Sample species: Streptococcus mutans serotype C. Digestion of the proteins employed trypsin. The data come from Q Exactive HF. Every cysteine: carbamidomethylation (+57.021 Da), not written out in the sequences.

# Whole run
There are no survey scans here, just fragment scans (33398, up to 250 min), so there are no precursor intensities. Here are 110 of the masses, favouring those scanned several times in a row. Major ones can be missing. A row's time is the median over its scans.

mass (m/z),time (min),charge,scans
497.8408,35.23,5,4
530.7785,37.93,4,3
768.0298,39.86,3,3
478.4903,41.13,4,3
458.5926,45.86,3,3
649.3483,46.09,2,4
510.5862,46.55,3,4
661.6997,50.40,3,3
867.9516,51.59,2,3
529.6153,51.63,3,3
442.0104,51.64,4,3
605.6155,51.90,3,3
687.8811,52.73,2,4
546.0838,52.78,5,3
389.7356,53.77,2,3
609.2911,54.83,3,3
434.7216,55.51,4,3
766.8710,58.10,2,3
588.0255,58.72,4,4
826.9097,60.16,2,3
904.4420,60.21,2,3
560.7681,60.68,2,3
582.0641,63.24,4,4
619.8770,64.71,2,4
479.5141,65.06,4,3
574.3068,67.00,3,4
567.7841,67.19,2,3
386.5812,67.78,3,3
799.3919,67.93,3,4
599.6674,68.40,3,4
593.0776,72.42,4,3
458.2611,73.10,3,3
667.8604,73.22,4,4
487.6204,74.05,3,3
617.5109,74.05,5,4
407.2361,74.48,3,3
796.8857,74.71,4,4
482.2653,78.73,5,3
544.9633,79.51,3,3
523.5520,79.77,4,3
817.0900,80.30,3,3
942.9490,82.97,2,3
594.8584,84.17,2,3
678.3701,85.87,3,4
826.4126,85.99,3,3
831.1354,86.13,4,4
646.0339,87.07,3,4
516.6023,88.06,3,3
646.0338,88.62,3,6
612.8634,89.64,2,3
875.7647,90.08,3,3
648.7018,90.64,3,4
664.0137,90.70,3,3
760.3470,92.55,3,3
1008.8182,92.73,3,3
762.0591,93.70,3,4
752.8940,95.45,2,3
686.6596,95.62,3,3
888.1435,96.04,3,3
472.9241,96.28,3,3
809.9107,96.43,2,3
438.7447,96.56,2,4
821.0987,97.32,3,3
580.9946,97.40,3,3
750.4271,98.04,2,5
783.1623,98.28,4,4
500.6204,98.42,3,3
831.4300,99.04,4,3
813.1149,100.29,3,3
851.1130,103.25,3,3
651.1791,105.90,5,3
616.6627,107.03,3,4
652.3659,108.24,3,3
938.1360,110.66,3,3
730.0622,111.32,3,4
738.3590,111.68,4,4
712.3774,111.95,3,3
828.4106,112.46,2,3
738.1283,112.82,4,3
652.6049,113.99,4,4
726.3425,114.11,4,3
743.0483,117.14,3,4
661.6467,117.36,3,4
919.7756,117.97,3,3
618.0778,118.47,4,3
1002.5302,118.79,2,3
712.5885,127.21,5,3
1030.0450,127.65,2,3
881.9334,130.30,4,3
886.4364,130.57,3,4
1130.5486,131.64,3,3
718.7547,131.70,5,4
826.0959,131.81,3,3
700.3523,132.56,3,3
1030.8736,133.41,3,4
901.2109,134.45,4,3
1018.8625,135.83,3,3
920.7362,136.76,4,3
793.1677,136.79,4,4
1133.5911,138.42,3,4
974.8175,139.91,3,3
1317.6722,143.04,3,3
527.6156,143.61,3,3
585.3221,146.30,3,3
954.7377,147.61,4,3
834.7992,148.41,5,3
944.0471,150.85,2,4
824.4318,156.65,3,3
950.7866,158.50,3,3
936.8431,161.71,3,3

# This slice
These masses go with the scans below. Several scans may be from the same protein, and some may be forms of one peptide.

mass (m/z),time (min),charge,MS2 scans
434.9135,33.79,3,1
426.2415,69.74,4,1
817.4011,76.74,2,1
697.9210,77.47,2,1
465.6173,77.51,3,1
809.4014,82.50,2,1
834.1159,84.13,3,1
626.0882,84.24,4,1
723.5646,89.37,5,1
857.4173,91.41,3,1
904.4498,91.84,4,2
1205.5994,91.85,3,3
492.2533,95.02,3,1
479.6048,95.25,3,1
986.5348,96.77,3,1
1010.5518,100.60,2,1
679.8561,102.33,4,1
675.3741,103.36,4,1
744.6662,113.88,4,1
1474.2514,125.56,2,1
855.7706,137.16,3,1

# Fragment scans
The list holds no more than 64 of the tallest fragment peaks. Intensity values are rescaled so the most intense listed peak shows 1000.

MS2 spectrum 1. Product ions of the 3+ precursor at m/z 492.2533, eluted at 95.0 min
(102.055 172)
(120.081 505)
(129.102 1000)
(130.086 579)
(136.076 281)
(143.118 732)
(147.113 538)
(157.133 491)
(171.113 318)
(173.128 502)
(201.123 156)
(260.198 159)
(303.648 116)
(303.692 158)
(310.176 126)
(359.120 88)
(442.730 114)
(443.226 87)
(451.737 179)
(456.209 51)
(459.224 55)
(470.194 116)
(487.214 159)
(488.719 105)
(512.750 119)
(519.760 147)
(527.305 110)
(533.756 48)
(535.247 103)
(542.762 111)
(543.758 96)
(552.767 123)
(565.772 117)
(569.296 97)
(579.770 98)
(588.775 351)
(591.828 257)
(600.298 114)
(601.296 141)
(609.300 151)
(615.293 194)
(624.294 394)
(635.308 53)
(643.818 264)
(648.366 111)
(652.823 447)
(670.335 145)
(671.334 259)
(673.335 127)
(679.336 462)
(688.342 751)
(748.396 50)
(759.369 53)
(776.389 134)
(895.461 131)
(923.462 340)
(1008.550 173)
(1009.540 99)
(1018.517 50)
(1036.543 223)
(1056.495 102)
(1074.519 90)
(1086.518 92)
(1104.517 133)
Assignment: VASISDLQSILYK plus a calcium ion in place of two protons (+37.947 Da), site not determined [good, 90%]
Source protein: Serine protease HtrA (htrA, Q8DRQ6)
Fragment matches:
(102.055 172) = unassigned
(120.081 505) = unassigned
(129.102 1000) = y1-H2O
(130.086 579) = y1-NH3
(136.076 281) = immonium Y
(143.118 732) = a2
(147.113 538) = y1
(157.133 491) = unassigned
(171.113 318) = b2
(173.128 502) = unassigned
(201.123 156) = unassigned
(260.198 159) = unassigned
(303.648 116) = unassigned
(303.692 158) = unassigned
(310.176 126) = y2
(359.120 88) = unassigned
(442.730 114) = unassigned
(443.226 87) = unassigned
(451.737 179) = unassigned
(456.209 51) = unassigned
(459.224 55) = unassigned
(470.194 116) = unassigned
(487.214 159) = unassigned
(488.719 105) = unassigned
(512.750 119) = unassigned
(519.760 147) = unassigned
(527.305 110) = unassigned
(533.756 48) = unassigned
(535.247 103) = unassigned
(542.762 111) = unassigned
(543.758 96) = y9-H2O^2+
(552.767 123) = y9^2+
(565.772 117) = unassigned
(569.296 97) = unassigned
(579.770 98) = unassigned
(588.775 351) = unassigned
(591.828 257) = unassigned
(600.298 114) = y10-H2O^2+
(601.296 141) = unassigned
(609.300 151) = unassigned
(615.293 194) = unassigned
(624.294 394) = unassigned
(635.308 53) = unassigned
(643.818 264) = y11-H2O^2+
(648.366 111) = unassigned
(652.823 447) = y11^2+
(670.335 145) = unassigned
(671.334 259) = unassigned
(673.335 127) = unassigned
(679.336 462) = y12-H2O^2+
(688.342 751) = y12^2+
(748.396 50) = unassigned
(759.369 53) = unassigned
(776.389 134) = unassigned
(895.461 131) = unassigned
(923.462 340) = unassigned
(1008.550 173) = unassigned
(1009.540 99) = unassigned
(1018.517 50) = unassigned
(1036.543 223) = unassigned
(1056.495 102) = unassigned
(1074.519 90) = unassigned
(1086.518 92) = y9-H2O
(1104.517 133) = y9

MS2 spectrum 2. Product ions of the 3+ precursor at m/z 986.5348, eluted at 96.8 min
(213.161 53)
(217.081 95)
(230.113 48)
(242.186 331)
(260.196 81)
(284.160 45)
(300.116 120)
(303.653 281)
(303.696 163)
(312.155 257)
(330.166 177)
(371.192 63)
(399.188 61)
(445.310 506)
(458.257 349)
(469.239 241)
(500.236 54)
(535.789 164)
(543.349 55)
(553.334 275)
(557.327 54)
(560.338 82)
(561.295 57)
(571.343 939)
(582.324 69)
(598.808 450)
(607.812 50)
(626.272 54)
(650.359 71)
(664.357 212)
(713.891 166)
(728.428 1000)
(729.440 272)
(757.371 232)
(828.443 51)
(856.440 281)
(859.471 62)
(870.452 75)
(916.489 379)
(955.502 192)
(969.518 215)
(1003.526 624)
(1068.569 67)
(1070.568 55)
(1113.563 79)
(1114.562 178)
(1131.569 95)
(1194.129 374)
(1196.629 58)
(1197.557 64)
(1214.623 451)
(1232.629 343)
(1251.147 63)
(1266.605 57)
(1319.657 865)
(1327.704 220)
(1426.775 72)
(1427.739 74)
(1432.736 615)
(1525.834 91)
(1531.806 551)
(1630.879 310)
Assignment: DTLKIPSDVTSGIVVLSTQSGMPADGKLK [firm, 99%]
Source protein: Serine protease HtrA (htrA, Q8DRQ6)
Fragment matches:
(213.161 53) = internal IV
(217.081 95) = b2
(230.113 48) = internal TQ
(242.186 331) = y2-H2O
(260.196 81) = y2
(284.160 45) = unassigned
(300.116 120) = internal PSD
(303.653 281) = unassigned
(303.696 163) = unassigned
(312.155 257) = b3-H2O
(330.166 177) = b3
(371.192 63) = unassigned
(399.188 61) = internal PSDV
(445.310 506) = y4
(458.257 349) = b4
(469.239 241) = internal PADGK
(500.236 54) = internal PSDVT
(535.789 164) = b10^2+
(543.349 55) = a5
(553.334 275) = b5-H2O
(557.327 54) = unassigned
(560.338 82) = y5
(561.295 57) = unassigned
(571.343 939) = b5
(582.324 69) = internal PADGKL
(598.808 450) = b12-H2O^2+
(607.812 50) = b12^2+
(626.272 54) = unassigned
(650.359 71) = unassigned
(664.357 212) = b13^2+
(713.891 166) = b14^2+
(728.428 1000) = y7
(729.440 272) = unassigned
(757.371 232) = unassigned
(828.443 51) = unassigned
(856.440 281) = unassigned
(859.471 62) = y8
(870.452 75) = b8
(916.489 379) = y9
(955.502 192) = unassigned
(969.518 215) = b9
(1003.526 624) = y10
(1068.569 67) = unassigned
(1070.568 55) = b10
(1113.563 79) = y11-H2O
(1114.562 178) = y11-NH3
(1131.569 95) = y11
(1194.129 374) = y24^2+
(1196.629 58) = unassigned
(1197.557 64) = unassigned
(1214.623 451) = b12
(1232.629 343) = y12
(1251.147 63) = unassigned
(1266.605 57) = unassigned
(1319.657 865) = y13
(1327.704 220) = b13
(1426.775 72) = b14
(1427.739 74) = unassigned
(1432.736 615) = y14
(1525.834 91) = b15
(1531.806 551) = y15
(1630.879 310) = y16

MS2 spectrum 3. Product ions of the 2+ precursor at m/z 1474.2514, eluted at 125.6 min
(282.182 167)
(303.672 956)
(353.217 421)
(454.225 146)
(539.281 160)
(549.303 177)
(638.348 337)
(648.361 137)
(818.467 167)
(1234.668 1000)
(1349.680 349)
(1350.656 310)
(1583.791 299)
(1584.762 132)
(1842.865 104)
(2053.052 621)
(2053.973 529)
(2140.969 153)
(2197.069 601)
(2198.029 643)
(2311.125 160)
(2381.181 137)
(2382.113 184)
Assignment: VGEPAIAIGSPLGSDYAN[Deamidated]SVTEGIVSSLSR [good, 90%]
Source protein: Serine protease HtrA (htrA, Q8DRQ6)
Fragment matches:
(282.182 167) = internal PAI
(303.672 956) = unassigned
(353.217 421) = internal PAIA
(454.225 146) = b5
(539.281 160) = unassigned
(549.303 177) = y5
(638.348 337) = b7
(648.361 137) = y6
(818.467 167) = y8
(1234.668 1000) = y12
(1349.680 349) = y13
(1350.656 310) = unassigned
(1583.791 299) = y15
(1584.762 132) = unassigned
(1842.865 104) = y18
(2053.052 621) = unassigned
(2053.973 529) = unassigned
(2140.969 153) = unassigned
(2197.069 601) = y22
(2198.029 643) = unassigned
(2311.125 160) = unassigned
(2381.181 137) = y24
(2382.113 184) = unassigned

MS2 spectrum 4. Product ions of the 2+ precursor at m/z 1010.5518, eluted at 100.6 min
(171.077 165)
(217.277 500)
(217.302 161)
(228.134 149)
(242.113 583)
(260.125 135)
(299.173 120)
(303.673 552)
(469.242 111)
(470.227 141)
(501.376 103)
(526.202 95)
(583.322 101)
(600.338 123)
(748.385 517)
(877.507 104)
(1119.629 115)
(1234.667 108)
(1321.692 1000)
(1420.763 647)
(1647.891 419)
Assignment: STAINLVSDEINFDILKK [good, 90%]
Source protein: YpmS family protein (IGS65_005025, A0AAX1K0F2)
Fragment matches:
(171.077 165) = b2-H2O
(217.277 500) = unassigned
(217.302 161) = unassigned
(228.134 149) = internal IN
(242.113 583) = b3-H2O
(260.125 135) = b3
(299.173 120) = internal AIN
(303.673 552) = unassigned
(469.242 111) = b5-H2O
(470.227 141) = b5-NH3
(501.376 103) = y4
(526.202 95) = unassigned
(583.322 101) = unassigned
(600.338 123) = b6
(748.385 517) = unassigned
(877.507 104) = y7
(1119.629 115) = y9
(1234.667 108) = y10
(1321.692 1000) = y11
(1420.763 647) = y12
(1647.891 419) = y14

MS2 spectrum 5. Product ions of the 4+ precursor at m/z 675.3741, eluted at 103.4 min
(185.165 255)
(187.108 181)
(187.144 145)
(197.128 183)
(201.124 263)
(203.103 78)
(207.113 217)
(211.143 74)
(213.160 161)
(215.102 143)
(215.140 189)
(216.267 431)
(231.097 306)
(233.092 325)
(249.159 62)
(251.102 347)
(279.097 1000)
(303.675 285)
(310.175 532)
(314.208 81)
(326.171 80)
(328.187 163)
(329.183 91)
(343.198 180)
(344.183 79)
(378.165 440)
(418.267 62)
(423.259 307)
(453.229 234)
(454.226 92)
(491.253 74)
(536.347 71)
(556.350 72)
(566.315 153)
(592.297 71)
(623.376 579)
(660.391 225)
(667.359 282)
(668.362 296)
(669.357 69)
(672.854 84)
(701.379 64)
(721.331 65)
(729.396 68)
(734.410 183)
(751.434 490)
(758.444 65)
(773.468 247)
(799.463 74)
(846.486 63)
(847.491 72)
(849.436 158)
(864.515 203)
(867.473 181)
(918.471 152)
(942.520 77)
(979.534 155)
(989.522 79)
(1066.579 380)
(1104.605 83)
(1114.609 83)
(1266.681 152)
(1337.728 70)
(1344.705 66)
Assignment: YDVITEIDGKKVASISDLQSILYK [good, 90%]
Source protein: Serine protease HtrA (htrA, Q8DRQ6)
Fragment matches:
(185.165 255) = internal VI-CO
(187.108 181) = internal DV-CO
(187.144 145) = internal IT-CO
(197.128 183) = internal IT-H2O
(201.124 263) = internal SI
(203.103 78) = internal TE-CO
(207.113 217) = unassigned
(211.143 74) = unassigned
(213.160 161) = internal VI
(215.102 143) = internal DV
(215.140 189) = internal IT
(216.267 431) = unassigned
(231.097 306) = internal TE
(233.092 325) = unassigned
(249.159 62) = unassigned
(251.102 347) = a2
(279.097 1000) = b2
(303.675 285) = y5-NH3^2+
(310.175 532) = y2
(314.208 81) = internal VIT
(326.171 80) = internal ITE-H2O
(328.187 163) = internal DVI
(329.183 91) = internal LQS
(343.198 180) = unassigned
(344.183 79) = internal ITE
(378.165 440) = b3
(418.267 62) = unassigned
(423.259 307) = y3
(453.229 234) = unassigned
(454.226 92) = unassigned
(491.253 74) = b4
(536.347 71) = y4
(556.350 72) = unassigned
(566.315 153) = unassigned
(592.297 71) = b5
(623.376 579) = y5
(660.391 225) = unassigned
(667.359 282) = unassigned
(668.362 296) = unassigned
(669.357 69) = unassigned
(672.854 84) = b12-NH3^2+
(701.379 64) = unassigned
(721.331 65) = b6
(729.396 68) = unassigned
(734.410 183) = y6-NH3
(751.434 490) = y6
(758.444 65) = unassigned
(773.468 247) = unassigned
(799.463 74) = unassigned
(846.486 63) = unassigned
(847.491 72) = y7-NH3
(849.436 158) = unassigned
(864.515 203) = y7
(867.473 181) = unassigned
(918.471 152) = unassigned
(942.520 77) = unassigned
(979.534 155) = y8
(989.522 79) = unassigned
(1066.579 380) = y9
(1104.605 83) = y20^2+
(1114.609 83) = unassigned
(1266.681 152) = y11
(1337.728 70) = y12
(1344.705 66) = b12-NH3
Another precursor seems to contribute: KVIDVYAAATQHVDQGMSLTLFMR, 4+, precursor 674.35. Ions: 453.229 is y3 | 566.315 is y4 | 667.359 is y5 | 867.473 is y7

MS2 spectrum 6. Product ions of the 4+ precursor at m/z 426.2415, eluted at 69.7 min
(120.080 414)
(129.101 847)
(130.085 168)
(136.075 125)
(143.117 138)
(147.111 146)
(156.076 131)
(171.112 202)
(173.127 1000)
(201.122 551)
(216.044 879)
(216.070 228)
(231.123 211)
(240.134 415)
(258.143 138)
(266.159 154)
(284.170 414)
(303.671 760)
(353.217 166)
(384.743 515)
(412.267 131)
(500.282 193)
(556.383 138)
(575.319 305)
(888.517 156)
Assignment: VASISDLQSILYKHK [good, 90%]
Source protein: Serine protease HtrA (htrA, Q8DRQ6)
Fragment matches:
(120.080 414) = unassigned
(129.101 847) = y1-H2O
(130.085 168) = y1-NH3
(136.075 125) = immonium Y
(143.117 138) = a2
(147.111 146) = y1
(156.076 131) = unassigned
(171.112 202) = b2
(173.127 1000) = unassigned
(201.122 551) = unassigned
(216.044 879) = unassigned
(216.070 228) = unassigned
(231.123 211) = unassigned
(240.134 415) = b3-H2O
(258.143 138) = b3
(266.159 154) = y2-H2O
(284.170 414) = y2
(303.671 760) = unassigned
(353.217 166) = b4-H2O
(384.743 515) = unassigned
(412.267 131) = y3
(500.282 193) = y8-NH3^2+
(556.383 138) = unassigned
(575.319 305) = y4
(888.517 156) = y7

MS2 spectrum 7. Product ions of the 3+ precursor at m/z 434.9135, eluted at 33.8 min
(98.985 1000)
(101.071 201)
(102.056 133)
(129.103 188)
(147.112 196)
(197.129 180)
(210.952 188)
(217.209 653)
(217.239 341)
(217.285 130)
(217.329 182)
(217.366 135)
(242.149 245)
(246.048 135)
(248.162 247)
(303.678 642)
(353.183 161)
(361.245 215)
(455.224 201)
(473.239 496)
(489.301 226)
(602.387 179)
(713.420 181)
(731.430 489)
Assignment: DKQTVEIQLTK [firm, 99%]
Source protein: Serine protease HtrA (htrA, Q8DRQ6)
Fragment matches:
(98.985 1000) = unassigned
(101.071 201) = immonium Q
(102.056 133) = immonium E
(129.103 188) = y1-H2O
(147.112 196) = y1
(197.129 180) = unassigned
(210.952 188) = unassigned
(217.209 653) = unassigned
(217.239 341) = unassigned
(217.285 130) = unassigned
(217.329 182) = unassigned
(217.366 135) = unassigned
(242.149 245) = unassigned
(246.048 135) = unassigned
(248.162 247) = y2
(303.678 642) = unassigned
(353.183 161) = unassigned
(361.245 215) = y3
(455.224 201) = b4-H2O
(473.239 496) = b4
(489.301 226) = y4
(602.387 179) = y5
(713.420 181) = y6-H2O
(731.430 489) = y6

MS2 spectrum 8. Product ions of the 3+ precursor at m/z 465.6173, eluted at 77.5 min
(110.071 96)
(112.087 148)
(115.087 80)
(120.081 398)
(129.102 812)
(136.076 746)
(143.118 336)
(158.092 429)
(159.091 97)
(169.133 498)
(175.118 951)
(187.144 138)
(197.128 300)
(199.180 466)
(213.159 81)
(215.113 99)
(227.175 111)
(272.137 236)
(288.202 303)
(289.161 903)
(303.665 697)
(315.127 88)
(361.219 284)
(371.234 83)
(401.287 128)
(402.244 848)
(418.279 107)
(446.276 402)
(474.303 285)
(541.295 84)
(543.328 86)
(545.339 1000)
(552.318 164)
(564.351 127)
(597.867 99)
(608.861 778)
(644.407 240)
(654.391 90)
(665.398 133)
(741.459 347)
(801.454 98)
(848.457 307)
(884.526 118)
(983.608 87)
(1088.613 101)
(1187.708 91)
Assignment: LIQEGIPVALVSR [firm, 99%]
Source protein: asparaginase (aspG, Q8DSF7)
Fragment matches:
(110.071 96) = unassigned
(112.087 148) = immonium R-NH3
(115.087 80) = unassigned
(120.081 398) = unassigned
(129.102 812) = unassigned
(136.076 746) = unassigned
(143.118 336) = unassigned
(158.092 429) = y1-NH3
(159.091 97) = unassigned
(169.133 498) = unassigned
(175.118 951) = y1
(187.144 138) = unassigned
(197.128 300) = unassigned
(199.180 466) = a2
(213.159 81) = unassigned
(215.113 99) = unassigned
(227.175 111) = b2
(272.137 236) = unassigned
(288.202 303) = unassigned
(289.161 903) = unassigned
(303.665 697) = unassigned
(315.127 88) = internal QEG
(361.219 284) = y3
(371.234 83) = y7^2+
(401.287 128) = unassigned
(402.244 848) = unassigned
(418.279 107) = unassigned
(446.276 402) = unassigned
(474.303 285) = y4
(541.295 84) = b5
(543.328 86) = unassigned
(545.339 1000) = y5
(552.318 164) = unassigned
(564.351 127) = unassigned
(597.867 99) = unassigned
(608.861 778) = unassigned
(644.407 240) = y6
(654.391 90) = unassigned
(665.398 133) = unassigned
(741.459 347) = y7
(801.454 98) = unassigned
(848.457 307) = unassigned
(884.526 118) = unassigned
(983.608 87) = unassigned
(1088.613 101) = unassigned
(1187.708 91) = unassigned

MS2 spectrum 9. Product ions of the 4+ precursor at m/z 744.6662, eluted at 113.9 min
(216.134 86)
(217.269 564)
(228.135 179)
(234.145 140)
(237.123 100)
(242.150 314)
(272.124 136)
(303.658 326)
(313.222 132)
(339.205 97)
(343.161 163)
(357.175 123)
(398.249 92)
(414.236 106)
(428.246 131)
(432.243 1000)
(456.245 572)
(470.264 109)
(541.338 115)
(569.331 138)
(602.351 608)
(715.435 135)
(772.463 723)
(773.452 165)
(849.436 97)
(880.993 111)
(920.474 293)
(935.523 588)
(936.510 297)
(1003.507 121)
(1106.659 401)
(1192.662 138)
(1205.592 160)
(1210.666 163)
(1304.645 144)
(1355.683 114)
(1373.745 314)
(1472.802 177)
Assignment: unassigned

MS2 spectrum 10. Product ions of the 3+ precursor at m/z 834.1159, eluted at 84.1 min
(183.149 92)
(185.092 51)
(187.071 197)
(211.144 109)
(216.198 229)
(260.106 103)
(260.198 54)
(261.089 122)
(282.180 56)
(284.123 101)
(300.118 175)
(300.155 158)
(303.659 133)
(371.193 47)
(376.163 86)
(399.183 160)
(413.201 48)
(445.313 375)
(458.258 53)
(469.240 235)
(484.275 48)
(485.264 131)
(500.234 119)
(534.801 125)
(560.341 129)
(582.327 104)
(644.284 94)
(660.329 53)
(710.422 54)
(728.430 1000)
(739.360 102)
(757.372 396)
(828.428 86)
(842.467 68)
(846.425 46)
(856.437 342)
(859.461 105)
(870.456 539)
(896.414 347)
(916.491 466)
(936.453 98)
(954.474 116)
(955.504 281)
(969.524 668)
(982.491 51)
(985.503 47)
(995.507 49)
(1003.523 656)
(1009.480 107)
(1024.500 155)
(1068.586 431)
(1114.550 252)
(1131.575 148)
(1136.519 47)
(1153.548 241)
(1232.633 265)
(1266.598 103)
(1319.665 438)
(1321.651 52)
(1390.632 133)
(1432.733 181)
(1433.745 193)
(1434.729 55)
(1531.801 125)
Compared with scan 2, the neutral mass is about 457.26 Da lighter. Recurring here: scan 2's y8, y9, y10, y11, y12, y13, y14 and y15. Shifted by that mass: that scan's b8 to 413.201 (b4 here), b12 to 757.372 (b8 here), b13 to 870.456 (b9 here), b14 to 969.524 (b10 here), b15 to 1068.586 (b11 here).
Assignment: IPSDVTSGIVVLSTQSGMPADGKLK [good, 95%]
Source protein: Serine protease HtrA (htrA, Q8DRQ6)
Fragment matches:
(183.149 92) = a2
(185.092 51) = internal PS
(187.071 197) = internal AD
(211.144 109) = b2
(216.198 229) = unassigned
(260.106 103) = unassigned
(260.198 54) = y2
(261.089 122) = unassigned
(282.180 56) = unassigned
(284.123 101) = internal PAD
(300.118 175) = internal PSD
(300.155 158) = unassigned
(303.659 133) = unassigned
(371.193 47) = unassigned
(376.163 86) = unassigned
(399.183 160) = unassigned
(413.201 48) = b4
(445.313 375) = y4
(458.258 53) = unassigned
(469.240 235) = internal PADGK
(484.275 48) = unassigned
(485.264 131) = unassigned
(500.234 119) = internal PSDVT
(534.801 125) = unassigned
(560.341 129) = y5
(582.327 104) = internal PADGKL
(644.284 94) = unassigned
(660.329 53) = y13^2+
(710.422 54) = y7-H2O
(728.430 1000) = y7
(739.360 102) = b8-H2O
(757.372 396) = b8
(828.428 86) = p-NH3^3+
(842.467 68) = unassigned
(846.425 46) = unassigned
(856.437 342) = unassigned
(859.461 105) = y8
(870.456 539) = b9
(896.414 347) = unassigned
(916.491 466) = y9
(936.453 98) = unassigned
(954.474 116) = unassigned
(955.504 281) = unassigned
(969.524 668) = b10
(982.491 51) = unassigned
(985.503 47) = y10-H2O
(995.507 49) = unassigned
(1003.523 656) = y10
(1009.480 107) = unassigned
(1024.500 155) = unassigned
(1068.586 431) = b11
(1114.550 252) = y11-NH3
(1131.575 148) = y11
(1136.519 47) = unassigned
(1153.548 241) = unassigned
(1232.633 265) = y12
(1266.598 103) = unassigned
(1319.665 438) = y13
(1321.651 52) = unassigned
(1390.632 133) = unassigned
(1432.733 181) = y14
(1433.745 193) = y14 13C
(1434.729 55) = unassigned
(1531.801 125) = y15

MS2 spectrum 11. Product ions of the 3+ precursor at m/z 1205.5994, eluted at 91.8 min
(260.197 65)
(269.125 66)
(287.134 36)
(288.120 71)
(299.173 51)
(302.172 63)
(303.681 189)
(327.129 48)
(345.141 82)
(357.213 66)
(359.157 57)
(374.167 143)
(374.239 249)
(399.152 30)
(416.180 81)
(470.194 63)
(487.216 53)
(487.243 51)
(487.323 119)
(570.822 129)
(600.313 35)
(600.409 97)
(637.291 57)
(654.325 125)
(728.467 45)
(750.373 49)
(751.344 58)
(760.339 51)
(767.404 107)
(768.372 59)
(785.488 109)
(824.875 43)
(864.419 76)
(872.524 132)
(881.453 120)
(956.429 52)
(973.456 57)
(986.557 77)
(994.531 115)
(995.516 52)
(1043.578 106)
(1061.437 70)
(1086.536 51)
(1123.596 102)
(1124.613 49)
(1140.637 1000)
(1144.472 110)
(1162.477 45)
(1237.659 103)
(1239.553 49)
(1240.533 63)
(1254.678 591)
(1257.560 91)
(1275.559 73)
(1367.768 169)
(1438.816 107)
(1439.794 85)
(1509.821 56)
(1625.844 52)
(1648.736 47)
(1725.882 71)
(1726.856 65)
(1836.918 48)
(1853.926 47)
Assignment: TVTSQNEN[Deamidated]GETISTNAIQTDAAINPGNSGGALINIK [good, 90%]
Source protein: Serine protease HtrA (htrA, Q8DRQ6)
Fragment matches:
(260.197 65) = y2
(269.125 66) = internal NPG
(287.134 36) = internal TNA
(288.120 71) = internal GET
(299.173 51) = internal NAI
(302.172 63) = b3
(303.681 189) = unassigned
(327.129 48) = internal QTD-H2O
(345.141 82) = internal QTD
(357.213 66) = y3-NH3
(359.157 57) = internal TDAA
(374.167 143) = internal STNA
(374.239 249) = y3
(399.152 30) = unassigned
(416.180 81) = internal QTDA
(470.194 63) = unassigned
(487.216 53) = unassigned
(487.243 51) = unassigned
(487.323 119) = y4
(570.822 129) = y12^2+
(600.313 35) = unassigned
(600.409 97) = y5
(637.291 57) = unassigned
(654.325 125) = unassigned
(728.467 45) = y7
(750.373 49) = unassigned
(751.344 58) = unassigned
(760.339 51) = b7
(767.404 107) = unassigned
(768.372 59) = unassigned
(785.488 109) = y8
(824.875 43) = unassigned
(864.419 76) = unassigned
(872.524 132) = y9
(881.453 120) = unassigned
(956.429 52) = unassigned
(973.456 57) = unassigned
(986.557 77) = y10
(994.531 115) = unassigned
(995.516 52) = unassigned
(1043.578 106) = y11
(1061.437 70) = b10
(1086.536 51) = unassigned
(1123.596 102) = y12-NH3
(1124.613 49) = unassigned
(1140.637 1000) = y12
(1144.472 110) = b11-H2O
(1162.477 45) = b11
(1237.659 103) = y13-NH3
(1239.553 49) = unassigned
(1240.533 63) = unassigned
(1254.678 591) = y13
(1257.560 91) = b12-H2O
(1275.559 73) = b12
(1367.768 169) = y14
(1438.816 107) = y15
(1439.794 85) = unassigned
(1509.821 56) = y16
(1625.844 52) = unassigned
(1648.736 47) = b16
(1725.882 71) = y18
(1726.856 65) = unassigned
(1836.918 48) = y19-NH3
(1853.926 47) = unassigned

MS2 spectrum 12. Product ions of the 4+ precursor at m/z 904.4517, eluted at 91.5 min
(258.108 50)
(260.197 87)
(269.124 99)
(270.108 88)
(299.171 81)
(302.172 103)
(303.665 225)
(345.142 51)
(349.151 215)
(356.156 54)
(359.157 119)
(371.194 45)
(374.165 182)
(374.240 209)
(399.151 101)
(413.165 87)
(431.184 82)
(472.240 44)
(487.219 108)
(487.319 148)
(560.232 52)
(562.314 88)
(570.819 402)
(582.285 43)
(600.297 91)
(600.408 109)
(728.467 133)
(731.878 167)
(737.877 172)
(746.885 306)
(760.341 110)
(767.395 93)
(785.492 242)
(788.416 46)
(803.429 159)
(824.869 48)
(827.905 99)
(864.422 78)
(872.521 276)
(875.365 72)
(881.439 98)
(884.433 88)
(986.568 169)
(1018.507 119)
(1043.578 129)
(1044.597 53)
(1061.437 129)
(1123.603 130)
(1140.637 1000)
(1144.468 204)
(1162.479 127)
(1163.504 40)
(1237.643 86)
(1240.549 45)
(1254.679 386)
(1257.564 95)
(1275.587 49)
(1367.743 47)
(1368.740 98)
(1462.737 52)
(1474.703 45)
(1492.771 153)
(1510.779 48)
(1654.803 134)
Same neutral mass as scan 11, in a different charge state and at about the same time. Shared peaks include scan 11's y8, y9, y10, y11, y12, y12^2+, y13 and y14.
Assignment: TVTSQNEN[Deamidated]GETISTNAIQTDAAINPGNSGGALINIK [good, 90%]
Source protein: Serine protease HtrA (htrA, Q8DRQ6)
Fragment matches:
(258.108 50) = internal DAA
(260.197 87) = y2
(269.124 99) = internal NPG
(270.108 88) = unassigned
(299.171 81) = internal NAI
(302.172 103) = b3
(303.665 225) = unassigned
(345.142 51) = internal QTD
(349.151 215) = unassigned
(356.156 54) = internal PGNS
(359.157 119) = internal TDAA
(371.194 45) = b4-H2O
(374.165 182) = internal STNA
(374.240 209) = y3
(399.151 101) = unassigned
(413.165 87) = unassigned
(431.184 82) = unassigned
(472.240 44) = unassigned
(487.219 108) = unassigned
(487.319 148) = y4
(560.232 52) = unassigned
(562.314 88) = y12-NH3^2+
(570.819 402) = y12^2+
(582.285 43) = unassigned
(600.297 91) = unassigned
(600.408 109) = y5
(728.467 133) = y7
(731.878 167) = unassigned
(737.877 172) = unassigned
(746.885 306) = unassigned
(760.341 110) = b7
(767.395 93) = unassigned
(785.492 242) = y8
(788.416 46) = unassigned
(803.429 159) = unassigned
(824.869 48) = unassigned
(827.905 99) = unassigned
(864.422 78) = unassigned
(872.521 276) = y9
(875.365 72) = b8
(881.439 98) = unassigned
(884.433 88) = unassigned
(986.568 169) = y10
(1018.507 119) = unassigned
(1043.578 129) = y11
(1044.597 53) = unassigned
(1061.437 129) = b10
(1123.603 130) = y12-NH3
(1140.637 1000) = y12
(1144.468 204) = b11-H2O
(1162.479 127) = b11
(1163.504 40) = unassigned
(1237.643 86) = y13-NH3
(1240.549 45) = unassigned
(1254.679 386) = y13
(1257.564 95) = b12-H2O
(1275.587 49) = b12
(1367.743 47) = y14
(1368.740 98) = unassigned
(1462.737 52) = unassigned
(1474.703 45) = unassigned
(1492.771 153) = y30^2+
(1510.779 48) = unassigned
(1654.803 134) = unassigned

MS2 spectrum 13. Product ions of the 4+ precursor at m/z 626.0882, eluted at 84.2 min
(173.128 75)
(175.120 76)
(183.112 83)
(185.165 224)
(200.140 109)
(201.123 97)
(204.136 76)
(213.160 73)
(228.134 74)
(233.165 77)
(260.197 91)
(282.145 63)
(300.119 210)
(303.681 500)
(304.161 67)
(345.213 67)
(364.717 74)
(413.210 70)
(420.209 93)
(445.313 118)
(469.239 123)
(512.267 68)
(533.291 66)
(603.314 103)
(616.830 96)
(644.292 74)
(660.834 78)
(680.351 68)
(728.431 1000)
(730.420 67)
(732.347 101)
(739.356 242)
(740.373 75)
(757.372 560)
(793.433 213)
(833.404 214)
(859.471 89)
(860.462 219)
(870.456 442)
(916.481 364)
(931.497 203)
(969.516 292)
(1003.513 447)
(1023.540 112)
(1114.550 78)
Assignment: IPSDVTSGIVVLSTQSGMPADGKLK isolated at M+1 [good, 95%]
Source protein: Serine protease HtrA (htrA, Q8DRQ6)
Fragment matches:
(173.128 75) = internal VT-CO
(175.120 76) = unassigned
(183.112 83) = internal VT-H2O
(185.165 224) = internal IV-CO
(200.140 109) = unassigned
(201.123 97) = internal VT
(204.136 76) = unassigned
(213.160 73) = internal IV
(228.134 74) = unassigned
(233.165 77) = unassigned
(260.197 91) = y2
(282.145 63) = unassigned
(300.119 210) = internal PSD
(303.681 500) = unassigned
(304.161 67) = unassigned
(345.213 67) = unassigned
(364.717 74) = y7^2+
(413.210 70) = b4
(420.209 93) = unassigned
(445.313 118) = y4
(469.239 123) = internal PADGK
(512.267 68) = b5
(533.291 66) = unassigned
(603.314 103) = unassigned
(616.830 96) = y12^2+
(644.292 74) = unassigned
(660.834 78) = unassigned
(680.351 68) = unassigned
(728.431 1000) = y7
(730.420 67) = unassigned
(732.347 101) = unassigned
(739.356 242) = b8-H2O
(740.373 75) = unassigned
(757.372 560) = b8
(793.433 213) = unassigned
(833.404 214) = unassigned
(859.471 89) = y8
(860.462 219) = unassigned
(870.456 442) = b9
(916.481 364) = y9
(931.497 203) = unassigned
(969.516 292) = b10
(1003.513 447) = y10
(1023.540 112) = unassigned
(1114.550 78) = y11-NH3

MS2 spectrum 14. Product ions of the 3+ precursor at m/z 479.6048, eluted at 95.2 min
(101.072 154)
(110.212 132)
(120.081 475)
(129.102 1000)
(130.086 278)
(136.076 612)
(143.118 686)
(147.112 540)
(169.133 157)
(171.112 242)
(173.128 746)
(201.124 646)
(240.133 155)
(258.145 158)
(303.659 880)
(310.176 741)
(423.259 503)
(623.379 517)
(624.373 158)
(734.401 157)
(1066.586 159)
Against scan 1, the neutral mass is about 37.95 Da lighter. Shared peaks include that scan's b2, y1 and y2. Moved by the same mass: that scan's y9 to 1066.586.
Assignment: VASISDLQSILYK [firm, 99%]
Source protein: Serine protease HtrA (htrA, Q8DRQ6)
Fragment matches:
(101.072 154) = immonium Q
(110.212 132) = unassigned
(120.081 475) = unassigned
(129.102 1000) = y1-H2O
(130.086 278) = y1-NH3
(136.076 612) = immonium Y
(143.118 686) = a2
(147.112 540) = y1
(169.133 157) = unassigned
(171.112 242) = b2
(173.128 746) = internal SI-CO
(201.124 646) = internal SI
(240.133 155) = b3-H2O
(258.145 158) = b3
(303.659 880) = unassigned
(310.176 741) = y2
(423.259 503) = y3
(623.379 517) = y5
(624.373 158) = unassigned
(734.401 157) = y6-NH3
(1066.586 159) = y9

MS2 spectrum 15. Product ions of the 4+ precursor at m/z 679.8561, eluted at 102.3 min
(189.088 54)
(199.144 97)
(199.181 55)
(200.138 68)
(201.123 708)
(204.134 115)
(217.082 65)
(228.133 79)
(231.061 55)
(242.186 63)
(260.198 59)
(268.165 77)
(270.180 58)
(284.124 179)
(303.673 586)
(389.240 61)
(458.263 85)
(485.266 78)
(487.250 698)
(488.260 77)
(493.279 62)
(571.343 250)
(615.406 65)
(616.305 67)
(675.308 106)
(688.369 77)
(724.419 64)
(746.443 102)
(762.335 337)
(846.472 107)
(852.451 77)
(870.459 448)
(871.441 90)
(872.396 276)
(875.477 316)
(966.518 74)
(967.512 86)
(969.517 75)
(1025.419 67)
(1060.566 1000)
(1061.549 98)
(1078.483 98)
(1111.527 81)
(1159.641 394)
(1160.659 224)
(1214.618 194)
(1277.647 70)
Relative to scan 2, the neutral mass is about 241.19 Da lighter. Recurring here: that scan's b2, b4, b5, b8, b9 and b12. Moved by the same mass: scan 2's y7 to 487.250 (y5 here), y9 to 675.308 (y7 here), y10 to 762.335 (y8 here), y13 to 1078.483 (y11 here).
Assignment: DTLKIPSDVTSGIVVLSTQSGMPADGK [good, 90%]
Source protein: Serine protease HtrA (htrA, Q8DRQ6)
Fragment matches:
(189.088 54) = a2
(199.144 97) = unassigned
(199.181 55) = unassigned
(200.138 68) = unassigned
(201.123 708) = unassigned
(204.134 115) = y2
(217.082 65) = b2
(228.133 79) = unassigned
(231.061 55) = unassigned
(242.186 63) = unassigned
(260.198 59) = unassigned
(268.165 77) = unassigned
(270.180 58) = internal GIV
(284.124 179) = internal PAD
(303.673 586) = unassigned
(389.240 61) = unassigned
(458.263 85) = b4
(485.266 78) = b9^2+
(487.250 698) = y5
(488.260 77) = unassigned
(493.279 62) = unassigned
(571.343 250) = b5
(615.406 65) = unassigned
(616.305 67) = unassigned
(675.308 106) = y7
(688.369 77) = unassigned
(724.419 64) = unassigned
(746.443 102) = unassigned
(762.335 337) = y8
(846.472 107) = unassigned
(852.451 77) = b8-H2O
(870.459 448) = b8
(871.441 90) = unassigned
(872.396 276) = y9-H2O
(875.477 316) = unassigned
(966.518 74) = unassigned
(967.512 86) = unassigned
(969.517 75) = b9
(1025.419 67) = unassigned
(1060.566 1000) = unassigned
(1061.549 98) = unassigned
(1078.483 98) = y11
(1111.527 81) = unassigned
(1159.641 394) = unassigned
(1160.659 224) = unassigned
(1214.618 194) = b12
(1277.647 70) = unassigned
Another precursor seems to contribute: SLVGQEMLELIK, 2+, precursor 680.38. Ions: 201.123 is b2 | 260.198 is y2 | 615.406 is y5 | 746.443 is y6 | 1060.566 is y9 | 1159.641 is y10

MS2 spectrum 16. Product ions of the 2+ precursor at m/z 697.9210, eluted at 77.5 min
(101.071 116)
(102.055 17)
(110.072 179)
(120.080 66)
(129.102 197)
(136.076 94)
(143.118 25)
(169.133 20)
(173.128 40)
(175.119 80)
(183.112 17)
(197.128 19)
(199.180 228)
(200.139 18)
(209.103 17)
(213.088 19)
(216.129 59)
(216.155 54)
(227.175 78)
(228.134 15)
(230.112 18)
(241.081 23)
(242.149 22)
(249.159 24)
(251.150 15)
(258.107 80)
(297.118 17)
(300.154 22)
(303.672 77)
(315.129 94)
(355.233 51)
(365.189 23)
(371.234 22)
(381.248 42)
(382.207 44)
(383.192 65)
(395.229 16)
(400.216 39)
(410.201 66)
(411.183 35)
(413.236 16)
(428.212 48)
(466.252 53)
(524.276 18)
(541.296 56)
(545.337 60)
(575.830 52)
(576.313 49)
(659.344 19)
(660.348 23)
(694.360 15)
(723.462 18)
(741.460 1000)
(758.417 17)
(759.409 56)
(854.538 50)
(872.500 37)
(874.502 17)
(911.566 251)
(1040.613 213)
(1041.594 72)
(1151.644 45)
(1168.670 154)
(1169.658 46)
The same neutral mass as scan 8, at another charge and at about the same time. Shared peaks include that scan's b2, b5, y1, y5, y7 and y7^2+.
Assignment: LIQEGIPVALVSR [firm, 99%]
Source protein: asparaginase (aspG, Q8DSF7)
Fragment matches:
(101.071 116) = immonium Q
(102.055 17) = immonium E
(110.072 179) = unassigned
(120.080 66) = unassigned
(129.102 197) = unassigned
(136.076 94) = unassigned
(143.118 25) = unassigned
(169.133 20) = internal PV-CO
(173.128 40) = unassigned
(175.119 80) = y1
(183.112 17) = unassigned
(197.128 19) = internal PV
(199.180 228) = a2
(200.139 18) = unassigned
(209.103 17) = unassigned
(213.088 19) = unassigned
(216.129 59) = unassigned
(216.155 54) = unassigned
(227.175 78) = b2
(228.134 15) = unassigned
(230.112 18) = internal QE-CO
(241.081 23) = unassigned
(242.149 22) = internal IQ
(249.159 24) = unassigned
(251.150 15) = unassigned
(258.107 80) = internal QE
(297.118 17) = internal QEG-H2O
(300.154 22) = internal EGI
(303.672 77) = unassigned
(315.129 94) = internal QEG
(355.233 51) = b3
(365.189 23) = unassigned
(371.234 22) = y7^2+
(381.248 42) = internal IPVA
(382.207 44) = unassigned
(383.192 65) = unassigned
(395.229 16) = unassigned
(400.216 39) = unassigned
(410.201 66) = unassigned
(411.183 35) = unassigned
(413.236 16) = unassigned
(428.212 48) = internal IQEG
(466.252 53) = unassigned
(524.276 18) = b5-NH3
(541.296 56) = b5
(545.337 60) = y5
(575.830 52) = y11-H2O^2+
(576.313 49) = unassigned
(659.344 19) = unassigned
(660.348 23) = unassigned
(694.360 15) = unassigned
(723.462 18) = unassigned
(741.460 1000) = y7
(758.417 17) = unassigned
(759.409 56) = unassigned
(854.538 50) = y8
(872.500 37) = unassigned
(874.502 17) = unassigned
(911.566 251) = y9
(1040.613 213) = y10
(1041.594 72) = unassigned
(1151.644 45) = y11-NH3
(1168.670 154) = y11
(1169.658 46) = unassigned

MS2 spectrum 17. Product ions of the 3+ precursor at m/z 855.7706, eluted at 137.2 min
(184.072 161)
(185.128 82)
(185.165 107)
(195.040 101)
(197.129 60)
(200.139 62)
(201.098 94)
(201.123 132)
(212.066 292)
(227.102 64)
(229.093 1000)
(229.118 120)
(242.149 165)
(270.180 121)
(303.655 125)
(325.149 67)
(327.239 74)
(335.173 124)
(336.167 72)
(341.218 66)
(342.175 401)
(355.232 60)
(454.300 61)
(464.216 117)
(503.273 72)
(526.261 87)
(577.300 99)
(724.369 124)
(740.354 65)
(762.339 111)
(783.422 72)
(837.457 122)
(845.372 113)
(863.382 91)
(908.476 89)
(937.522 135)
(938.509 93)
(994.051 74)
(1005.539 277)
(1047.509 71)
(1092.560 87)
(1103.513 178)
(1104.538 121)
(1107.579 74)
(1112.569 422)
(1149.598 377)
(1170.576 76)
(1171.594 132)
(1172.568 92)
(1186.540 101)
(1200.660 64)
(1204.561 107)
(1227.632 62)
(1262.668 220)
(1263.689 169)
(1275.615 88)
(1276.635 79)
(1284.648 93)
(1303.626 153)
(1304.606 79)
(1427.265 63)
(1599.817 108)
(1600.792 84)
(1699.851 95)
Assignment: no reliable match

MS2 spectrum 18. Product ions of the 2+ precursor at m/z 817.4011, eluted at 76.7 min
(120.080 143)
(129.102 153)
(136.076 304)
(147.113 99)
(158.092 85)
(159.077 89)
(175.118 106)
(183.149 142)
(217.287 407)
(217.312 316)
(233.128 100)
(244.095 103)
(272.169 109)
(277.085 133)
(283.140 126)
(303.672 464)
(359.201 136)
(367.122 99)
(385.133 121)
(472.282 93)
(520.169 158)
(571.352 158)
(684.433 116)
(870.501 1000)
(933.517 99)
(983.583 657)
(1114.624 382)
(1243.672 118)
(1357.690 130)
Assignment: M[Oxidation]ENEMIGEIVISPR [firm, 99%]
Source protein: Asp23/Gls24 family envelope stress response protein (IGS65_009225, A0AAX1K5B7)
Fragment matches:
(120.080 143) = unassigned
(129.102 153) = unassigned
(136.076 304) = unassigned
(147.113 99) = unassigned
(158.092 85) = y1-NH3
(159.077 89) = unassigned
(175.118 106) = y1
(183.149 142) = unassigned
(217.287 407) = unassigned
(217.312 316) = unassigned
(233.128 100) = unassigned
(244.095 103) = unassigned
(272.169 109) = y2
(277.085 133) = b2
(283.140 126) = unassigned
(303.672 464) = unassigned
(359.201 136) = y3
(367.122 99) = unassigned
(385.133 121) = unassigned
(472.282 93) = y4
(520.169 158) = b4
(571.352 158) = y5
(684.433 116) = y6
(870.501 1000) = y8
(933.517 99) = unassigned
(983.583 657) = y9
(1114.624 382) = y10
(1243.672 118) = y11
(1357.690 130) = y12

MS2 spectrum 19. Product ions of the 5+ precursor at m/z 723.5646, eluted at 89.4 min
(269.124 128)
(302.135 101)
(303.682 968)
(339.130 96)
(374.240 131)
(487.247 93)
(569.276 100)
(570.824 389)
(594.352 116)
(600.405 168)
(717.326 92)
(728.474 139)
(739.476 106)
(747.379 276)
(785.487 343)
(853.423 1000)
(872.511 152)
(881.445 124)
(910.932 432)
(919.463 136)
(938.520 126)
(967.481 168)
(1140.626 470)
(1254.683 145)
Against scan 11, this peptide measures about 0.99 Da lighter. Recurring here: scan 11's y3, y5, y7, y8, y9, y12, y12^2+ and y13.
Assignment: TVTSQNENGETISTNAIQTDAAINPGNSGGALINIK [tentative, 60%]
Source protein: Serine protease HtrA (htrA, Q8DRQ6), if the peptide is right
Fragment matches:
(269.124 128) = internal NPG
(302.135 101) = unassigned
(303.682 968) = unassigned
(339.130 96) = unassigned
(374.240 131) = y3
(487.247 93) = unassigned
(569.276 100) = unassigned
(570.824 389) = y12^2+
(594.352 116) = unassigned
(600.405 168) = y5
(717.326 92) = unassigned
(728.474 139) = y7
(739.476 106) = unassigned
(747.379 276) = unassigned
(785.487 343) = y8
(853.423 1000) = unassigned
(872.511 152) = y9
(881.445 124) = unassigned
(910.932 432) = unassigned
(919.463 136) = unassigned
(938.520 126) = unassigned
(967.481 168) = unassigned
(1140.626 470) = y12
(1254.683 145) = y13

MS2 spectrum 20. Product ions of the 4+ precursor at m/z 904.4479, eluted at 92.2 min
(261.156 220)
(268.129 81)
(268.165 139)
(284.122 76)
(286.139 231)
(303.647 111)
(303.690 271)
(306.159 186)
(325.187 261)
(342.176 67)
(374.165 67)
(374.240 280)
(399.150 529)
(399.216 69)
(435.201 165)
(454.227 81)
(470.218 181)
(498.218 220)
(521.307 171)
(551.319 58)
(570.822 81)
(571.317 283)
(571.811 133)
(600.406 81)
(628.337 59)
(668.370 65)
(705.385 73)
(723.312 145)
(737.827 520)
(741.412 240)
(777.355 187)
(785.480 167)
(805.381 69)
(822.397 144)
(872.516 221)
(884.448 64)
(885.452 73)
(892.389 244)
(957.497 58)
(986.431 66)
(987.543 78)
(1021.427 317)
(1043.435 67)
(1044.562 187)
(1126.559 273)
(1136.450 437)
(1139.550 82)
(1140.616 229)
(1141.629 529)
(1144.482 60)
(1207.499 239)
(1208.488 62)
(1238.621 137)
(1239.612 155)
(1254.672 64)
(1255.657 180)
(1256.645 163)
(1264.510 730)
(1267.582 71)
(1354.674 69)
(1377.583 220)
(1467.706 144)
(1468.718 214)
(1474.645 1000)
Same neutral mass as scan 11, in a different charge state and at about the same time. A modification may sit on another residue here, which would move the fragments between the two sites. The peaks in common include that scan's y3, y5, y8 and y9.
Assignment: TVTSQNENGETISTNAIQTDAAINPGN[Deamidated]SGGALINIK [tentative, 60%]
Source protein: Serine protease HtrA (htrA, Q8DRQ6), if the peptide is right
Fragment matches:
(261.156 220) = unassigned
(268.129 81) = unassigned
(268.165 139) = unassigned
(284.122 76) = unassigned
(286.139 231) = unassigned
(303.647 111) = unassigned
(303.690 271) = unassigned
(306.159 186) = unassigned
(325.187 261) = unassigned
(342.176 67) = unassigned
(374.165 67) = unassigned
(374.240 280) = y3
(399.150 529) = unassigned
(399.216 69) = unassigned
(435.201 165) = unassigned
(454.227 81) = unassigned
(470.218 181) = unassigned
(498.218 220) = unassigned
(521.307 171) = unassigned
(551.319 58) = unassigned
(570.822 81) = unassigned
(571.317 283) = y12^2+
(571.811 133) = unassigned
(600.406 81) = y5
(628.337 59) = y13^2+
(668.370 65) = unassigned
(705.385 73) = unassigned
(723.312 145) = unassigned
(737.827 520) = unassigned
(741.412 240) = unassigned
(777.355 187) = unassigned
(785.480 167) = y8
(805.381 69) = unassigned
(822.397 144) = unassigned
(872.516 221) = y9
(884.448 64) = unassigned
(885.452 73) = unassigned
(892.389 244) = unassigned
(957.497 58) = unassigned
(986.431 66) = unassigned
(987.543 78) = y10
(1021.427 317) = unassigned
(1043.435 67) = b10-NH3
(1044.562 187) = y11
(1126.559 273) = unassigned
(1136.450 437) = unassigned
(1139.550 82) = unassigned
(1140.616 229) = unassigned
(1141.629 529) = y12
(1144.482 60) = b11-NH3
(1207.499 239) = unassigned
(1208.488 62) = unassigned
(1238.621 137) = y13-NH3
(1239.612 155) = unassigned
(1254.672 64) = unassigned
(1255.657 180) = y13
(1256.645 163) = unassigned
(1264.510 730) = unassigned
(1267.582 71) = unassigned
(1354.674 69) = unassigned
(1377.583 220) = unassigned
(1467.706 144) = unassigned
(1468.718 214) = unassigned
(1474.645 1000) = unassigned

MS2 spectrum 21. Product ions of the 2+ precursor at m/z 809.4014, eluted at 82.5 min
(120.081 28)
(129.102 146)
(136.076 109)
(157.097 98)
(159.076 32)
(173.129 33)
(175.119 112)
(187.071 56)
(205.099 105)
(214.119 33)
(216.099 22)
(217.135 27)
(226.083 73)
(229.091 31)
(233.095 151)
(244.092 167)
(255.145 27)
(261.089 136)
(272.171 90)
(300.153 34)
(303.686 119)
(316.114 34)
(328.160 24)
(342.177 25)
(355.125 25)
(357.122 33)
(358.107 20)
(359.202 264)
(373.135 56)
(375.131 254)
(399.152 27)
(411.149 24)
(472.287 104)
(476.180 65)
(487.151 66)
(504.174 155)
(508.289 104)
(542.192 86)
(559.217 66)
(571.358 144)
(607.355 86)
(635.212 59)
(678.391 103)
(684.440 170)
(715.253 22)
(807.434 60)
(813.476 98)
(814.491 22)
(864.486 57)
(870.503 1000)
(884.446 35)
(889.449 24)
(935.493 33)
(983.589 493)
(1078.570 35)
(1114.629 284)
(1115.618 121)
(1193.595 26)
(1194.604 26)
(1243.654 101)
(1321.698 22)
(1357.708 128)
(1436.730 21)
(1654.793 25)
Compared with scan 18, this peptide measures about 16.00 Da lighter. Shared peaks include that scan's y4, y5, y6, y8, y9, y10, y11 and y12. Shifted by that mass: that scan's b2 to 261.089, b4 to 504.174.
Assignment: MENEMIGEIVISPR [firm, 99%]
Source protein: Asp23/Gls24 family envelope stress response protein (IGS65_009225, A0AAX1K5B7)
Fragment matches:
(120.081 28) = unassigned
(129.102 146) = unassigned
(136.076 109) = unassigned
(157.097 98) = unassigned
(159.076 32) = internal GE-CO
(173.129 33) = unassigned
(175.119 112) = y1
(187.071 56) = internal GE
(205.099 105) = unassigned
(214.119 33) = unassigned
(216.099 22) = unassigned
(217.135 27) = unassigned
(226.083 73) = internal EN-H2O
(229.091 31) = unassigned
(233.095 151) = a2
(244.092 167) = internal EN
(255.145 27) = y2-NH3
(261.089 136) = b2
(272.171 90) = y2
(300.153 34) = internal IGE
(303.686 119) = unassigned
(316.114 34) = unassigned
(328.160 24) = unassigned
(342.177 25) = y3-NH3
(355.125 25) = internal ENE-H2O
(357.122 33) = b3-H2O
(358.107 20) = b3-NH3
(359.202 264) = y3
(373.135 56) = internal ENE
(375.131 254) = b3
(399.152 27) = unassigned
(411.149 24) = unassigned
(472.287 104) = y4
(476.180 65) = a4
(487.151 66) = b4-NH3
(504.174 155) = b4
(508.289 104) = unassigned
(542.192 86) = unassigned
(559.217 66) = unassigned
(571.358 144) = y5
(607.355 86) = unassigned
(635.212 59) = b5
(678.391 103) = unassigned
(684.440 170) = y6
(715.253 22) = unassigned
(807.434 60) = unassigned
(813.476 98) = y7
(814.491 22) = unassigned
(864.486 57) = unassigned
(870.503 1000) = y8
(884.446 35) = unassigned
(889.449 24) = unassigned
(935.493 33) = unassigned
(983.589 493) = y9
(1078.570 35) = unassigned
(1114.629 284) = y10
(1115.618 121) = unassigned
(1193.595 26) = unassigned
(1194.604 26) = unassigned
(1243.654 101) = y11
(1321.698 22) = unassigned
(1357.708 128) = y12
(1436.730 21) = unassigned
(1654.793 25) = unassigned

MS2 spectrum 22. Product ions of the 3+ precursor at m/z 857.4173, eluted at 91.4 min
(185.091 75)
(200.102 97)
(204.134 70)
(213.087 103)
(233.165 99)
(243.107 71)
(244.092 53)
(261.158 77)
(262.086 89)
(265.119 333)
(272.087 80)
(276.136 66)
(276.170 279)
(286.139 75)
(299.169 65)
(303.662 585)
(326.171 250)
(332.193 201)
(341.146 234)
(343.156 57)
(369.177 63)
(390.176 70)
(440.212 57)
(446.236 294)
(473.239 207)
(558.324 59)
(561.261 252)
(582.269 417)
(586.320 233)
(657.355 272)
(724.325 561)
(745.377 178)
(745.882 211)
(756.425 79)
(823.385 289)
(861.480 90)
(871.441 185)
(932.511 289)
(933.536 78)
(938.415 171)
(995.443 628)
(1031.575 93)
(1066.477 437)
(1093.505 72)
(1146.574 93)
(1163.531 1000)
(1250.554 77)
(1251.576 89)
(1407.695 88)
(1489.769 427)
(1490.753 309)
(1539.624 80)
Assignment: no reliable match

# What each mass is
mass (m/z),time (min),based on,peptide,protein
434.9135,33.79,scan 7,DKQTVEIQLTK,htrA
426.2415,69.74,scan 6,VASISDLQSILYKHK,htrA
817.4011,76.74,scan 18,M[Oxidation]ENEMIGEIVISPR,Asp23/Gls24 family envelope stress response protein (A0AAX1K5B7)
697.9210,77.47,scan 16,LIQEGIPVALVSR,aspG
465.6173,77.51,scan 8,LIQEGIPVALVSR,aspG
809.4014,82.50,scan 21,MENEMIGEIVISPR,Asp23/Gls24 family envelope stress response protein (A0AAX1K5B7)
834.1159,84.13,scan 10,IPSDVTSGIVVLSTQSGMPADGKLK,htrA
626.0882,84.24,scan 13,IPSDVTSGIVVLSTQSGMPADGKLK isolated at M+1,htrA
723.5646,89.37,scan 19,TVTSQNENGETISTNAIQTDAAINPGNSGGALINIK (uncertain),"htrA, if the peptide is right"
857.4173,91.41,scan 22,not assigned,-
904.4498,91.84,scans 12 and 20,TVTSQNEN[Deamidated]GETISTNAIQTDAAINPGNSGGALINIK,htrA
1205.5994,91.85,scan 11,TVTSQNEN[Deamidated]GETISTNAIQTDAAINPGNSGGALINIK,htrA
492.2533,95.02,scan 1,"VASISDLQSILYK plus a calcium ion in place of two protons (+37.947 Da), site not determined",htrA
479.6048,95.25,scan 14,VASISDLQSILYK,htrA
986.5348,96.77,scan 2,DTLKIPSDVTSGIVVLSTQSGMPADGKLK,htrA
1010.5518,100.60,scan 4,STAINLVSDEINFDILKK,YpmS family protein (A0AAX1K0F2)
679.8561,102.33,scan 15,DTLKIPSDVTSGIVVLSTQSGMPADGK,htrA
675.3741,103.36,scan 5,YDVITEIDGKKVASISDLQSILYK,htrA
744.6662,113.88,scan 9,not assigned,-
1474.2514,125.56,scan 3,VGEPAIAIGSPLGSDYAN[Deamidated]SVTEGIVSSLSR,htrA
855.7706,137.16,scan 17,not assigned,-

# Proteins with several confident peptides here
- Scans 1, 2, 3, 5, 6, 7, 10, 11, 12, 13, 14 and 15: 9 peptides of Serine protease HtrA (htrA, Q8DRQ6). These scans cover residues 182-247, 316-344, 346-371 and 385-395 of its 402 residues. Scans 19 and 20 may belong here too.